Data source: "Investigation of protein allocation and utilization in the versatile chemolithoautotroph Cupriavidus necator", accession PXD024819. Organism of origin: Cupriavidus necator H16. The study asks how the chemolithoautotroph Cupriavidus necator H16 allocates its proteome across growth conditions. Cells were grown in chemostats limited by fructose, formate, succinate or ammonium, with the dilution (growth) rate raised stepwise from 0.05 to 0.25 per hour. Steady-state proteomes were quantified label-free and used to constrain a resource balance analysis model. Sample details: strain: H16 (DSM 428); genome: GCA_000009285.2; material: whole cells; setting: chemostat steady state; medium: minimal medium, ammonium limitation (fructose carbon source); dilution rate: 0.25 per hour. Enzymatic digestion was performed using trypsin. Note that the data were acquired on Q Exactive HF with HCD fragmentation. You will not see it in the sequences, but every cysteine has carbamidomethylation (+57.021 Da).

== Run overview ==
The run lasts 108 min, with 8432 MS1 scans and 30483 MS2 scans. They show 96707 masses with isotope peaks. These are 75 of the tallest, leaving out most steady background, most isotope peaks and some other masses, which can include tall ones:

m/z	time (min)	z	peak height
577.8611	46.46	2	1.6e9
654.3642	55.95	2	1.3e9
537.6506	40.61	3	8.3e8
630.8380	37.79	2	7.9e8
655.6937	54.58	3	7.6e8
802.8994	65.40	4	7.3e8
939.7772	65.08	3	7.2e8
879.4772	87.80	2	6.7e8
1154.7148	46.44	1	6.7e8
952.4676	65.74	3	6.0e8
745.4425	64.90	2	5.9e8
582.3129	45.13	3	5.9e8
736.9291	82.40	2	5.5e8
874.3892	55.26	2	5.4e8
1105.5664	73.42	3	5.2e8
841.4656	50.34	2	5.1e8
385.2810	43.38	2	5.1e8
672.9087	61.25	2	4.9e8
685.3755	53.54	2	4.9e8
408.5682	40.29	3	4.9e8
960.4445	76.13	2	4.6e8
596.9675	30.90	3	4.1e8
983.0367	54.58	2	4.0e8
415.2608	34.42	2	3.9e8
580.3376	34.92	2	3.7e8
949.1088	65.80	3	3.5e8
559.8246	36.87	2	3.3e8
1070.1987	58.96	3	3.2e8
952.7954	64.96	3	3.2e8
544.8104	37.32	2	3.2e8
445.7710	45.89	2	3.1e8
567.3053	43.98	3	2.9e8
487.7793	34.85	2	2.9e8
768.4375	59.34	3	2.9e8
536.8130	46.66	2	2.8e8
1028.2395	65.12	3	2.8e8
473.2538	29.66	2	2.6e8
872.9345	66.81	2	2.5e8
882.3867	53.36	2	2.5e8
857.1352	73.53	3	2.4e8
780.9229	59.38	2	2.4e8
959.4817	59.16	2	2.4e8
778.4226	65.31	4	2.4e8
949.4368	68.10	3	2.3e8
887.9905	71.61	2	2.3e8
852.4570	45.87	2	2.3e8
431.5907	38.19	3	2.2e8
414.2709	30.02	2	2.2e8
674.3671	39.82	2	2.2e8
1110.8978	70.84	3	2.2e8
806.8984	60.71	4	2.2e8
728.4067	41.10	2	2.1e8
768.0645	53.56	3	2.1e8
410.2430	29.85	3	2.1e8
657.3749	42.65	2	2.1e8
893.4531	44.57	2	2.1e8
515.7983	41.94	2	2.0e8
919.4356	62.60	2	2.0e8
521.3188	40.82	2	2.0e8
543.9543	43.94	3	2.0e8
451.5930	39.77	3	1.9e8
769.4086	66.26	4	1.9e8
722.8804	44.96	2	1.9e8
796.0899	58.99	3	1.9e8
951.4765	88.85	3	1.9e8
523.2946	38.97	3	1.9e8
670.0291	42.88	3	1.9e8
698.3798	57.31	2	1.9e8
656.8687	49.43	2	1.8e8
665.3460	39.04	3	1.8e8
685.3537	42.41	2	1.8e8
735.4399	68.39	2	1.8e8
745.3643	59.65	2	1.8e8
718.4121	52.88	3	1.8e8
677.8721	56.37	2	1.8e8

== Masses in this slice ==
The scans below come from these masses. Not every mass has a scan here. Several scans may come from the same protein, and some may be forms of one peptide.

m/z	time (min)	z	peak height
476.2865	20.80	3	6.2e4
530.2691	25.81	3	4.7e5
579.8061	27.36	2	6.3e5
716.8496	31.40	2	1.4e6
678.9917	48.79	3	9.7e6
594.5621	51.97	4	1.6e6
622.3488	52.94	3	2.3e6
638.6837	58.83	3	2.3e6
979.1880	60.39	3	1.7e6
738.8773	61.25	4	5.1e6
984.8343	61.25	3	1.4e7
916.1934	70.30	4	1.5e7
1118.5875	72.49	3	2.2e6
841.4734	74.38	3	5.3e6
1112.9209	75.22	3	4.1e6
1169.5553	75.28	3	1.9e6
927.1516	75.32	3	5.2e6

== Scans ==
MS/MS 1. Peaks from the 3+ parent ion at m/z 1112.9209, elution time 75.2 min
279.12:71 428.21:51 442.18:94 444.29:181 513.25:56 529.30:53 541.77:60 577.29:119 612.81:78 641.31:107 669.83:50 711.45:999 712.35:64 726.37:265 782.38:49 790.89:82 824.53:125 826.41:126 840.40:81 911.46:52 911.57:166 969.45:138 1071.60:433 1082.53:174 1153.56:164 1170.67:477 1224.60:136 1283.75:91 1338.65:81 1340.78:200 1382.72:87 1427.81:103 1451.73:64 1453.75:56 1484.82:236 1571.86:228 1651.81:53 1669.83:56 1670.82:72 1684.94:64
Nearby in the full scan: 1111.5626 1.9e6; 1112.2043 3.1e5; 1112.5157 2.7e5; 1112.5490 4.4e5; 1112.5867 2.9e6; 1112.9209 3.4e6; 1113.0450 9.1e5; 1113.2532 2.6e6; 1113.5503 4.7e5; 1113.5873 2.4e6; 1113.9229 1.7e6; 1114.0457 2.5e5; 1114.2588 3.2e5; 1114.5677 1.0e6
Peak labels: 444.29 = y4+; 711.45 = y7+; 824.53 = y8+; 911.57 = y9+; 1071.60 = y10+; 1170.67 = y11+; 1283.75 = y12+; 1340.78 = y13+; 1427.81 = y14+; 1484.82 = y15+; 1571.86 = y16+; 1684.94 = y17+; 513.25 = b5+; 641.31 = b6+; 712.35 = b7+; 840.40 = b8+; 969.45 = b9+; 1082.53 = b10+; 1153.56 = b11+; 1224.60 = b12+; 1338.65 = b13+; 1451.73 = b14+; 1651.81 = b16+; 428.21 = internal ANLE
Call: PVMNAQAQELAANLEALSGSGIVCSLPGLGLVR via the M+1 peak, 99%
Protein: Aminomethyltransferase (gcvT2, Q0KBC2)

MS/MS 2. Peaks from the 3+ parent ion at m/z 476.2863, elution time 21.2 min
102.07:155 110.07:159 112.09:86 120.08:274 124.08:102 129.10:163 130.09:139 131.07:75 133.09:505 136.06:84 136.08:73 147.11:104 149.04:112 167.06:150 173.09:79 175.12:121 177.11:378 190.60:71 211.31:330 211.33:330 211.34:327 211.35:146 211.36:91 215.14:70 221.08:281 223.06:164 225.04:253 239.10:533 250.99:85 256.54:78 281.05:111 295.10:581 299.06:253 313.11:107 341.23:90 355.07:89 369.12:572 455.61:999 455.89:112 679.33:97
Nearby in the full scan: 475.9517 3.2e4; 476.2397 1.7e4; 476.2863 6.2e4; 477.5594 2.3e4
Peak labels: -
Call: unassigned

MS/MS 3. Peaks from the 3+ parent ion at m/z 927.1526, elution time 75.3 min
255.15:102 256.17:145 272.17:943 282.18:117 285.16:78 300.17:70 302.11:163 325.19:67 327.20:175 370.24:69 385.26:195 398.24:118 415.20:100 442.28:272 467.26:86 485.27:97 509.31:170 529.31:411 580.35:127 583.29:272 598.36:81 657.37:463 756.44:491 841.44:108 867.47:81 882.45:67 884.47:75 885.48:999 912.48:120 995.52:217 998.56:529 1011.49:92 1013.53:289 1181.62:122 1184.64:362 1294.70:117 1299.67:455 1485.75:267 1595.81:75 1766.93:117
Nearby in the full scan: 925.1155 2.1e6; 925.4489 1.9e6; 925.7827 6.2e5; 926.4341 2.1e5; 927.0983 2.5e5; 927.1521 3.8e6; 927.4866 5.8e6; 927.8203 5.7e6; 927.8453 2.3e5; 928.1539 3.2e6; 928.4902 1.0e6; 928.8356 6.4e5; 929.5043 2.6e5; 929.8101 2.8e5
Peak labels: 272.17 = y2+; 385.26 = y3+; 442.28 = y4+; 529.31 = y5+; 657.37 = y6+; 756.44 = y7+; 885.48 = y8+; 998.56 = y9+; 1184.64 = y10+; 1299.67 = y11+; 1485.75 = y12+; 1766.93 = y15+; 256.17 = b3+; 327.20 = b4+; 398.24 = b5+; 485.27 = b6+; 598.36 = b7+; 841.44 = b9+; 912.48 = b10+; 1013.53 = b11+; 1181.62 = b13+; 1294.70 = b14+; 1595.81 = b16+; 255.15 = y2-NH3+; 867.47 = y8-H2O+; 467.26 = b6-H2O+; 580.35 = b7-H2O+; 995.52 = b11-H2O+; 370.24 = a5+; 282.18 = internal PAL; 300.17 = internal LW; 302.11 = internal WD; 415.20 = internal LWD; 583.29 = internal PALWD
Call: AALAASLQDATPALWDWLEVQSGLPR, 99%
Protein: Aminomethyltransferase (gcvT2, Q0KBC2)

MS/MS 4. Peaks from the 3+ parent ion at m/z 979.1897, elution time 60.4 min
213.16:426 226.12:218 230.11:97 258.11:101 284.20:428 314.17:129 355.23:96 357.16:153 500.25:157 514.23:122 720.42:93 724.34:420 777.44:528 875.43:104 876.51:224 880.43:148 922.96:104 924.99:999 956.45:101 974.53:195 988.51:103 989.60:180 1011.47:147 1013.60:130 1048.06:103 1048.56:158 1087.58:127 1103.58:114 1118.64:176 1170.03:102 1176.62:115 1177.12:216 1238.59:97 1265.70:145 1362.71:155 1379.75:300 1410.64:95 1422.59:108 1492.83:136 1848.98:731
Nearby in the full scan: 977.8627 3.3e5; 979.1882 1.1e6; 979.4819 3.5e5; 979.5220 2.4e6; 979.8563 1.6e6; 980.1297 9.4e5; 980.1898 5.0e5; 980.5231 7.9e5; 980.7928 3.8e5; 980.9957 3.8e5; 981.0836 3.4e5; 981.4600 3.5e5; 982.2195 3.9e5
Peak labels: 720.42 = y6+; 777.44 = y7+; 876.51 = y8+; 989.60 = y9+; 1118.64 = y10+; 1265.70 = y11+; 1379.75 = y12+; 1492.83 = y13+; 1848.98 = y16+; 924.99 = y16++; 974.53 = y17++; 1048.06 = y18++; 1176.62 = y20++; 213.16 = b2+; 284.20 = b3+; 355.23 = b4+; 988.51 = b9+; 1087.58 = b10+; 1362.71 = y12-NH3+; 1103.58 = y19-NH3++; 226.12 = internal PQ; 230.11 = internal TQ; 258.11 = internal QE; 357.16 = internal PQM; 1048.56 = y18++ isotope; 1177.12 = y20++ isotope
Call: IVAATQEQFVPQMINFELVGGVNFRK, 99%
Protein: Aminomethyltransferase (gcvT2, Q0KBC2)

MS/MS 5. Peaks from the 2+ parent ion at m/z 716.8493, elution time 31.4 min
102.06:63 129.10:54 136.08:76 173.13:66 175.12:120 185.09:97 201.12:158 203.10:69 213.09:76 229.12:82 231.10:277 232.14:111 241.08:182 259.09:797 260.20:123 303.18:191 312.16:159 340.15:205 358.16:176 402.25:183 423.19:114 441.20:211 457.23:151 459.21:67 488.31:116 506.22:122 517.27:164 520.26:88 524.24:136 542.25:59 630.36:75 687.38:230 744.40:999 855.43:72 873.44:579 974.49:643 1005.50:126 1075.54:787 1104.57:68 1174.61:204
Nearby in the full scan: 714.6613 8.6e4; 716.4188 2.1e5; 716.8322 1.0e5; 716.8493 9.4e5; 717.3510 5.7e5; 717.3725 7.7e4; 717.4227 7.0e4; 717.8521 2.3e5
Peak labels: 175.12 = y1+; 232.14 = y2+; 303.18 = y3+; 402.25 = y4+; 517.27 = y5+; 630.36 = y6+; 687.38 = y7+; 744.40 = y8+; 873.44 = y9+; 974.49 = y10+; 1075.54 = y11+; 1174.61 = y12+; 259.09 = b2+; 358.16 = b3+; 459.21 = b4+; 855.43 = y9-H2O+; 241.08 = b2-H2O+; 340.15 = b3-H2O+; 441.20 = b4-H2O+; 542.25 = b5-H2O+; 102.06 = a1+; 231.10 = a2+; 173.13 = internal VT-CO; 185.09 = internal TT-H2O; 201.12 = internal VT; 203.10 = internal TT; 229.12 = internal EV
Call: EEVTTEGGLDVAGR, 99%
Protein: Pyridoxine 5'-phosphate synthase (pdxJ, Q0K8N6)

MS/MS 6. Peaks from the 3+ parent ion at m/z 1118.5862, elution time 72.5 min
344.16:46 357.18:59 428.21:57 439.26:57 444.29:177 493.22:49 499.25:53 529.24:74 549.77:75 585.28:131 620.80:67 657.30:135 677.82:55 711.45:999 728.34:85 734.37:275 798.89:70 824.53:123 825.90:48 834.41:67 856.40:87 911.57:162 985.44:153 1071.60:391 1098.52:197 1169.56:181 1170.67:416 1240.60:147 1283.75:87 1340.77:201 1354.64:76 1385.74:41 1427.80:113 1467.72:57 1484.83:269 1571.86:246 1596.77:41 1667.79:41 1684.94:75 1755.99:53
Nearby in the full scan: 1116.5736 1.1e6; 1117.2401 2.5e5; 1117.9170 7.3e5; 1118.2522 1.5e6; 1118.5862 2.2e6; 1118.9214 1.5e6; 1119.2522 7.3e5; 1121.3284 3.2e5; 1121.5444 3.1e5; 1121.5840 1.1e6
Peak labels: 444.29 = y4+; 711.45 = y7+; 824.53 = y8+; 911.57 = y9+; 1071.60 = y10+; 1170.67 = y11+; 1283.75 = y12+; 1340.77 = y13+; 1427.80 = y14+; 1484.83 = y15+; 1571.86 = y16+; 1684.94 = y17+; 1755.99 = y18+; 344.16 = b3+; 529.24 = b5+; 657.30 = b6+; 728.34 = b7+; 856.40 = b8+; 985.44 = b9+; 1098.52 = b10+; 1169.56 = b11+; 1240.60 = b12+; 1354.64 = b13+; 1467.72 = b14+; 1596.77 = b15+; 357.18 = internal NLE; 428.21 = internal ANLE
Call: PVM(ox)NAQAQELAANLEALSGSGIVCSLPGLGLVR via the M+2 peak, 99%
Protein: Aminomethyltransferase (gcvT2, Q0KBC2)

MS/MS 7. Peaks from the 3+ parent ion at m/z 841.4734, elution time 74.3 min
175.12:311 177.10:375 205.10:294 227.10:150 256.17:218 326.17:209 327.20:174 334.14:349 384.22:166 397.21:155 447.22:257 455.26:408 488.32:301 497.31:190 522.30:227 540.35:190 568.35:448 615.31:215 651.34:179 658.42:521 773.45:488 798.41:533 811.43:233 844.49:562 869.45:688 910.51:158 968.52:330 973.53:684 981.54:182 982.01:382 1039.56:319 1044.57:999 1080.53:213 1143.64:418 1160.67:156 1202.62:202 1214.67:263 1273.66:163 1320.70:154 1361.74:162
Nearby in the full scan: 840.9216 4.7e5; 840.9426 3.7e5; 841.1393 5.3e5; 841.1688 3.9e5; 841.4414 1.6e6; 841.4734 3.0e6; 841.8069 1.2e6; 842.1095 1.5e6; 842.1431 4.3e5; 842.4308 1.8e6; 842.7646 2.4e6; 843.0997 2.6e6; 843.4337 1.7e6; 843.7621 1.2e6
Peak labels: 175.12 = y1+; 488.32 = y4+; 658.42 = y6+; 773.45 = y7+; 844.49 = y8+; 973.53 = y9+; 1044.57 = y10+; 1143.64 = y11+; 1214.67 = y12+; 1361.74 = y13+; 256.17 = b3+; 327.20 = b4+; 455.26 = b6+; 568.35 = b7+; 1160.67 = b13+; 540.35 = a7+; 227.10 = internal PE; 326.17 = internal VPE; 397.21 = internal PEVA; 447.22 = internal EVAF; 615.31 = internal PEVAFA
Call: ALAAAGLPVPEVAFAVAEADGITVIR via the M+1 peak, 99%
Protein: Aminomethyltransferase (gcvT2, Q0KBC2)

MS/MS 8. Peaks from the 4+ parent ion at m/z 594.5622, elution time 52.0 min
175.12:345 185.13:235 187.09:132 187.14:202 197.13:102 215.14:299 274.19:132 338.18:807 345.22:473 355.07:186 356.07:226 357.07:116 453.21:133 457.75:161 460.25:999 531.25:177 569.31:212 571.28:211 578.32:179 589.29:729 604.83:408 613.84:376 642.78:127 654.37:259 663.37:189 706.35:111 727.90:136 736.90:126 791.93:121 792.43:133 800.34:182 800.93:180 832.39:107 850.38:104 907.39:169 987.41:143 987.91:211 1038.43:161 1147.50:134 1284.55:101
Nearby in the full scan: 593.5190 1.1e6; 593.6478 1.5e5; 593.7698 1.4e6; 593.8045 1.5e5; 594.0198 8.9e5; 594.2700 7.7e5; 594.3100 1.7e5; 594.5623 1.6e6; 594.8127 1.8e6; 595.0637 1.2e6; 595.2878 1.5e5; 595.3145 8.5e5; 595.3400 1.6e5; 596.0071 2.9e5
Peak labels: 175.12 = y1+; 274.19 = y2+; 345.22 = y3+; 460.25 = y4+; 589.29 = y5+; 832.39 = y7+; 578.32 = b11++; 613.84 = b12++; 663.37 = b13++; 736.90 = b14++; 800.93 = b16++; 571.28 = y5-H2O+; 569.31 = b11-H2O++; 604.83 = b12-H2O++; 654.37 = b13-H2O++; 727.90 = b14-H2O++; 791.93 = b16-H2O++; 215.14 = a2+; 185.13 = internal AI; 792.43 = b16-H2O++ isotope
Call: ELNIGHAIVAHAVFAGWEN(deam)AVR, 99%
Protein: Pyridoxine 5'-phosphate synthase (pdxJ, Q0K8N6)

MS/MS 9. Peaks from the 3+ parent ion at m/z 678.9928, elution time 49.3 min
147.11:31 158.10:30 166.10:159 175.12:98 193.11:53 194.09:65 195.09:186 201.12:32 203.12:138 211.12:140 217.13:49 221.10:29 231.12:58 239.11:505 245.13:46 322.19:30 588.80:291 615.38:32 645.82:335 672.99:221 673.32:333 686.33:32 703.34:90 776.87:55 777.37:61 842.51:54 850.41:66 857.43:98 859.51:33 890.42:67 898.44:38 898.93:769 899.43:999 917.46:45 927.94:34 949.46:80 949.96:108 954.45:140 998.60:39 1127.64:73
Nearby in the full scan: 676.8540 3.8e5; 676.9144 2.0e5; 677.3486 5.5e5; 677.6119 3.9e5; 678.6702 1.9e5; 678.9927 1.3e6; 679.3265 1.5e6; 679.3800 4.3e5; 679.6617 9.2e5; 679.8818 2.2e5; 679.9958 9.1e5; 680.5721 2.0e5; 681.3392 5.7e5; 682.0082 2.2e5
Peak labels: -
Call: unidentified

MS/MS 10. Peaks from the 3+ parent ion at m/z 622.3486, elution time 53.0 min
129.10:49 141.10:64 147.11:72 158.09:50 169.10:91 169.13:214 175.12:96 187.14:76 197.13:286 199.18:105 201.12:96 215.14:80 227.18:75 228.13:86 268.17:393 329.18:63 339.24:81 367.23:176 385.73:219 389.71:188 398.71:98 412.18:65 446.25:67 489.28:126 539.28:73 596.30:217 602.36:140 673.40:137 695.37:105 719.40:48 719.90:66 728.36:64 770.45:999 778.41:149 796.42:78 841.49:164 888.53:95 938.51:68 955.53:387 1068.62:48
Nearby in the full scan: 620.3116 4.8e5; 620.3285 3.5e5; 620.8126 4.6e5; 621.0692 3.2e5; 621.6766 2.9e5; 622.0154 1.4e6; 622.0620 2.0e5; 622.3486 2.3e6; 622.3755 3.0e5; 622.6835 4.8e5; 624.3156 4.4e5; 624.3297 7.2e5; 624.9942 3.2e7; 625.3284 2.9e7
Peak labels: 175.12 = y1+; 719.40 = y14++; 158.09 = y1-NH3+; 728.36 = y7-H2O+; 201.12 = a2+; 719.90 = y14++ isotope
Call: DLPVALAVSLHASNDALR via the M+3 peak, 50%; alternatively TLGGSSAINGLIYVRGQR via the M+3 peak, 10%
Protein: Dual-specificity RNA methyltransferase RlmN (rlmN, Q0K959), if the peptide is right

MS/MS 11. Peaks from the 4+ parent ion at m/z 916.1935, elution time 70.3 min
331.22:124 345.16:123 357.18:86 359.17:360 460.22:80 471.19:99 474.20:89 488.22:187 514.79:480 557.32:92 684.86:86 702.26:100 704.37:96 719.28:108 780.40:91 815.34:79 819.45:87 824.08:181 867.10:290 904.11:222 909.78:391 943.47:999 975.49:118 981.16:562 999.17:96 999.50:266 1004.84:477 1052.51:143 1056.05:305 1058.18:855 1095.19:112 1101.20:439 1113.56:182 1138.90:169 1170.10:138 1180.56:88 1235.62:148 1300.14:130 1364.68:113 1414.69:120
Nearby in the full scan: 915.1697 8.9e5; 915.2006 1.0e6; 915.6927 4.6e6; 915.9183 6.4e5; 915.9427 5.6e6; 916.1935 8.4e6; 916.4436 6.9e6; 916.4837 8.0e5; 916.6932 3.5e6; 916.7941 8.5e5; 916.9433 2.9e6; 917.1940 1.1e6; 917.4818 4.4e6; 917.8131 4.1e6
Peak labels: 331.22 = y2+; 557.32 = y4+; 514.79 = y8++; 684.86 = y11++; 819.45 = y13++; 999.50 = y16++; 1056.05 = y17++; 704.37 = y17+++; 1113.56 = y18++; 1170.10 = y19++; 780.40 = y19+++; 1235.62 = y20++; 824.08 = y20+++; 1300.14 = y21++; 867.10 = y21+++; 909.78 = y22+++; 1414.69 = y23++; 943.47 = y23+++; 981.16 = y24+++; 1004.84 = y25+++; 1058.18 = y26+++; 1101.20 = y27+++; 1138.90 = y28+++; 359.17 = b3+; 488.22 = b4+; 719.28 = b6+; 471.19 = b4-NH3+; 702.26 = b6-NH3+; 815.34 = b7-NH3+; 460.22 = a4+; 345.16 = internal CAL; 357.18 = internal NLE; 474.20 = internal LECA
Call: MNLECALTQEMLDIACEIRPQDVCLVPERR via the M+2 peak, 50%; alternatively MNLECAITQEMLDIACEIRPQDVCLVPERR via the M+2 peak, 50%
Protein: Pyridoxine 5'-phosphate synthase (pdxJ, Q0K8N6)

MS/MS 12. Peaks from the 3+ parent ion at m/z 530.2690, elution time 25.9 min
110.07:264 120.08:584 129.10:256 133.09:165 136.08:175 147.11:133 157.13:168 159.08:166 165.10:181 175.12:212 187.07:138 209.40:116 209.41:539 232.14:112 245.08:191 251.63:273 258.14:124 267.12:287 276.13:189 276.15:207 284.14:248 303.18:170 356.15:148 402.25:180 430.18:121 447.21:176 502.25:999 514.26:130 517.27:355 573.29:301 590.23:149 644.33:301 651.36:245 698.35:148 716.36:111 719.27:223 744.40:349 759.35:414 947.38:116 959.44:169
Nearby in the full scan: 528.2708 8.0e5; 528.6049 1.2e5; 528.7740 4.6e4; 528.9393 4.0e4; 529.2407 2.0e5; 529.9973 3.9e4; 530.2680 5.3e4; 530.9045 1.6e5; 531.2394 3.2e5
Relative to scan 5, this peptide measures about 156.10 Da heavier. Shared peaks include scan 5's y1+, y2+, y3+, y4+, y5+ and y8+. Moved by the same mass: scan 5's b3+ to 514.26 (b4+ here).
Peak labels: 175.12 = y1+; 232.14 = y2+; 303.18 = y3+; 402.25 = y4+; 517.27 = y5+; 744.40 = y8+; 514.26 = b4+; 716.36 = b6+; 959.44 = b9+; 698.35 = b6-H2O+
Call: REEVTTEGGLDVAGR, 99%
Protein: Pyridoxine 5'-phosphate synthase (pdxJ, Q0K8N6)

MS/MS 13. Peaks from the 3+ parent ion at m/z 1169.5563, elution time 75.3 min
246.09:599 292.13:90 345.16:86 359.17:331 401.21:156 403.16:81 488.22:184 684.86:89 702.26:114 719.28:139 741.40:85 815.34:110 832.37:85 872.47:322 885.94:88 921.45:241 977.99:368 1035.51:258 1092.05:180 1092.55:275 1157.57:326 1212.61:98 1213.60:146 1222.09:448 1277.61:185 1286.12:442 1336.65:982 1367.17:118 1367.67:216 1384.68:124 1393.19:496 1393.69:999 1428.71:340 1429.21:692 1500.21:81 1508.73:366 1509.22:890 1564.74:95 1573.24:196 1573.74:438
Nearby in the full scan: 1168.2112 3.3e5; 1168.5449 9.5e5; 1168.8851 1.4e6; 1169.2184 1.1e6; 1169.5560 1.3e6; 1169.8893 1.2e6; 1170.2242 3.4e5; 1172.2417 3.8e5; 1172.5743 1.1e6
Peak labels: 401.21 = y3+; 872.47 = y7+; 1212.61 = y10+; 684.86 = y11++; 741.40 = y12++; 885.94 = y14++; 921.45 = y15++; 977.99 = y16++; 1035.51 = y17++; 1092.05 = y18++; 1157.57 = y19++; 1222.09 = y20++; 1286.12 = y21++; 1336.65 = y22++; 1393.19 = y23++; 1428.71 = y24++; 1508.73 = y25++; 1573.24 = y26++; 246.09 = b2+; 359.17 = b3+; 488.22 = b4+; 719.28 = b6+; 832.37 = b7+; 1277.61 = y21-NH3++; 1384.68 = y23-NH3++; 1500.21 = y25-NH3++; 1564.74 = y26-NH3++; 702.26 = b6-NH3+; 815.34 = b7-NH3+; 345.16 = internal CAL; 403.16 = internal LEC; 1092.55 = y18++ isotope; 1213.60 = y10+ isotope; 1393.69 = y23++ isotope; 1429.21 = y24++ isotope; 1509.22 = y25++ isotope; 1573.74 = y26++ isotope
Call: MNLECALTQEMLDIACEIRPQDVCLVPER via the M+3 peak, 50%; alternatively MNLECAITQEMLDIACEIRPQDVCLVPER via the M+3 peak, 50%
Protein: Pyridoxine 5'-phosphate synthase (pdxJ, Q0K8N6)

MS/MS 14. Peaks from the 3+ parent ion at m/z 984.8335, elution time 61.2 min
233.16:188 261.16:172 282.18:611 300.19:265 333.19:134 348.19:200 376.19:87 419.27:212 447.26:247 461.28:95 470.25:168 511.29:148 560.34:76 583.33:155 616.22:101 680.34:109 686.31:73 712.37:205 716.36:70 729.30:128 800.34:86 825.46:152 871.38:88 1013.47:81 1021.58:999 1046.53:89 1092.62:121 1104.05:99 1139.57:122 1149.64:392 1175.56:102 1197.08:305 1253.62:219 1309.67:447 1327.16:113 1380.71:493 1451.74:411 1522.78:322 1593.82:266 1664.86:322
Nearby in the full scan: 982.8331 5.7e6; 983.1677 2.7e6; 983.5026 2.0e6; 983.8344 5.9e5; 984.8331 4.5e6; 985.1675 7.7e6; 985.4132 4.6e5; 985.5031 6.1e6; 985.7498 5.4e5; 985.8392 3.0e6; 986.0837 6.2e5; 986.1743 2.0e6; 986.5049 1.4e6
Peak labels: 333.19 = y3+; 470.25 = y4+; 583.33 = y5+; 712.37 = y6+; 825.46 = y7+; 1021.58 = y9+; 511.29 = y9++; 1092.62 = y10+; 1149.64 = y11+; 1309.67 = y12+; 1380.71 = y13+; 1451.74 = y14+; 1522.78 = y15+; 1593.82 = y16+; 1664.86 = y17+; 1046.53 = y21++; 1104.05 = y22++; 1139.57 = y23++; 1197.08 = y24++; 1253.62 = y25++; 1327.16 = y26++; 300.19 = b3+; 447.26 = b4+; 560.34 = b5+; 1175.56 = b11+; 282.18 = b3-H2O+; 419.27 = a4+; 233.16 = internal LF-CO; 261.16 = internal LF; 348.19 = internal SLF; 376.19 = internal FID; 461.28 = internal SLFI
Call: VSLFIDADADQIAAAAACGAPVIELHTGR, 99%
Protein: Pyridoxine 5'-phosphate synthase (pdxJ, Q0K8N6)

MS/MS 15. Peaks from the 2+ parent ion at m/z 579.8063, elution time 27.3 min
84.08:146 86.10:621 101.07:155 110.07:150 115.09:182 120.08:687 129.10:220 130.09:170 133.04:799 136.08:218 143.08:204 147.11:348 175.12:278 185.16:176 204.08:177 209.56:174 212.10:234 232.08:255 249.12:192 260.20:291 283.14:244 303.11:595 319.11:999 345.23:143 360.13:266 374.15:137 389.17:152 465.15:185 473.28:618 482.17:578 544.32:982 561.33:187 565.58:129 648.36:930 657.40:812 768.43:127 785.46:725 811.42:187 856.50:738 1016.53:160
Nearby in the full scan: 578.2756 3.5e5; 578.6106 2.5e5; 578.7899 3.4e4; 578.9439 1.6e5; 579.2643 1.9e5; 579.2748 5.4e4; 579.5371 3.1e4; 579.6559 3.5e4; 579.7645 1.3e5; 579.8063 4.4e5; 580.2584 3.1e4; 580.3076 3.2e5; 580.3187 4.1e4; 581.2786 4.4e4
Peak labels: 175.12 = y1+; 345.23 = y3+; 473.28 = y5+; 544.32 = y6+; 657.40 = y7+; 785.46 = y8+; 856.50 = y9+; 1016.53 = y10+; 143.08 = b2+; 303.11 = b3+; 374.15 = b4+; 768.43 = y8-NH3+; 115.09 = a2+; 204.08 = internal AC-CO; 232.08 = internal AC; 360.13 = internal CAQ; 86.10 = immonium L/I; 101.07 = immonium Q; 133.04 = immonium C(cam)
Call: AACAQLAGAGIR, 99%
Protein: Pyridoxine 5'-phosphate synthase (pdxJ, Q0K8N6)

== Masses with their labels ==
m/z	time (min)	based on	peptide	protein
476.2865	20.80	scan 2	no label	-
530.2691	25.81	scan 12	REEVTTEGGLDVAGR	pdxJ
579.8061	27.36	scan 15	AACAQLAGAGIR	pdxJ
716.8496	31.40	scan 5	EEVTTEGGLDVAGR	pdxJ
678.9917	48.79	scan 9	no label	-
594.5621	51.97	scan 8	ELNIGHAIVAHAVFAGWEN(deam)AVR	pdxJ
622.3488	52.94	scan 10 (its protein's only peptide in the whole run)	DLPVALAVSLHASNDALR via the M+3 peak (uncertain)	rlmN, if the peptide is right (rests on one peptide)
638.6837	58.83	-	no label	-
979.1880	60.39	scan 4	IVAATQEQFVPQMINFELVGGVNFRK	gcvT2
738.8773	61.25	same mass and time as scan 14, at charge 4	VSLFIDADADQIAAAAACGAPVIELHTGR	pdxJ
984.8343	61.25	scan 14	VSLFIDADADQIAAAAACGAPVIELHTGR	pdxJ
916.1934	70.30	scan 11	MNLECALTQEMLDIACEIRPQDVCLVPERR via the M+2 peak (I or L uncertain)	pdxJ
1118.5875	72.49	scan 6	PVM(ox)NAQAQELAANLEALSGSGIVCSLPGLGLVR via the M+2 peak	gcvT2
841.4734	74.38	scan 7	ALAAAGLPVPEVAFAVAEADGITVIR via the M+1 peak	gcvT2
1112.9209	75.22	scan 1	PVMNAQAQELAANLEALSGSGIVCSLPGLGLVR via the M+1 peak	gcvT2
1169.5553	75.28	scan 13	MNLECALTQEMLDIACEIRPQDVCLVPER via the M+3 peak (I or L uncertain)	pdxJ
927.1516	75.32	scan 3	AALAASLQDATPALWDWLEVQSGLPR	gcvT2

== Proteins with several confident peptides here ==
- Scans 1, 3, 4, 6 and 7: 4 peptides of Aminomethyltransferase (gcvT2, Q0KBC2). These scans cover residues 2-34, 132-157 and 181-232 of its 338 residues.
- Scans 5, 8, 11, 12, 13, 14 and 15: 7 peptides of Pyridoxine 5'-phosphate synthase (pdxJ, Q0K8N6). These scans cover residues 75-118, 124-164 and 217-238 of its 260 residues.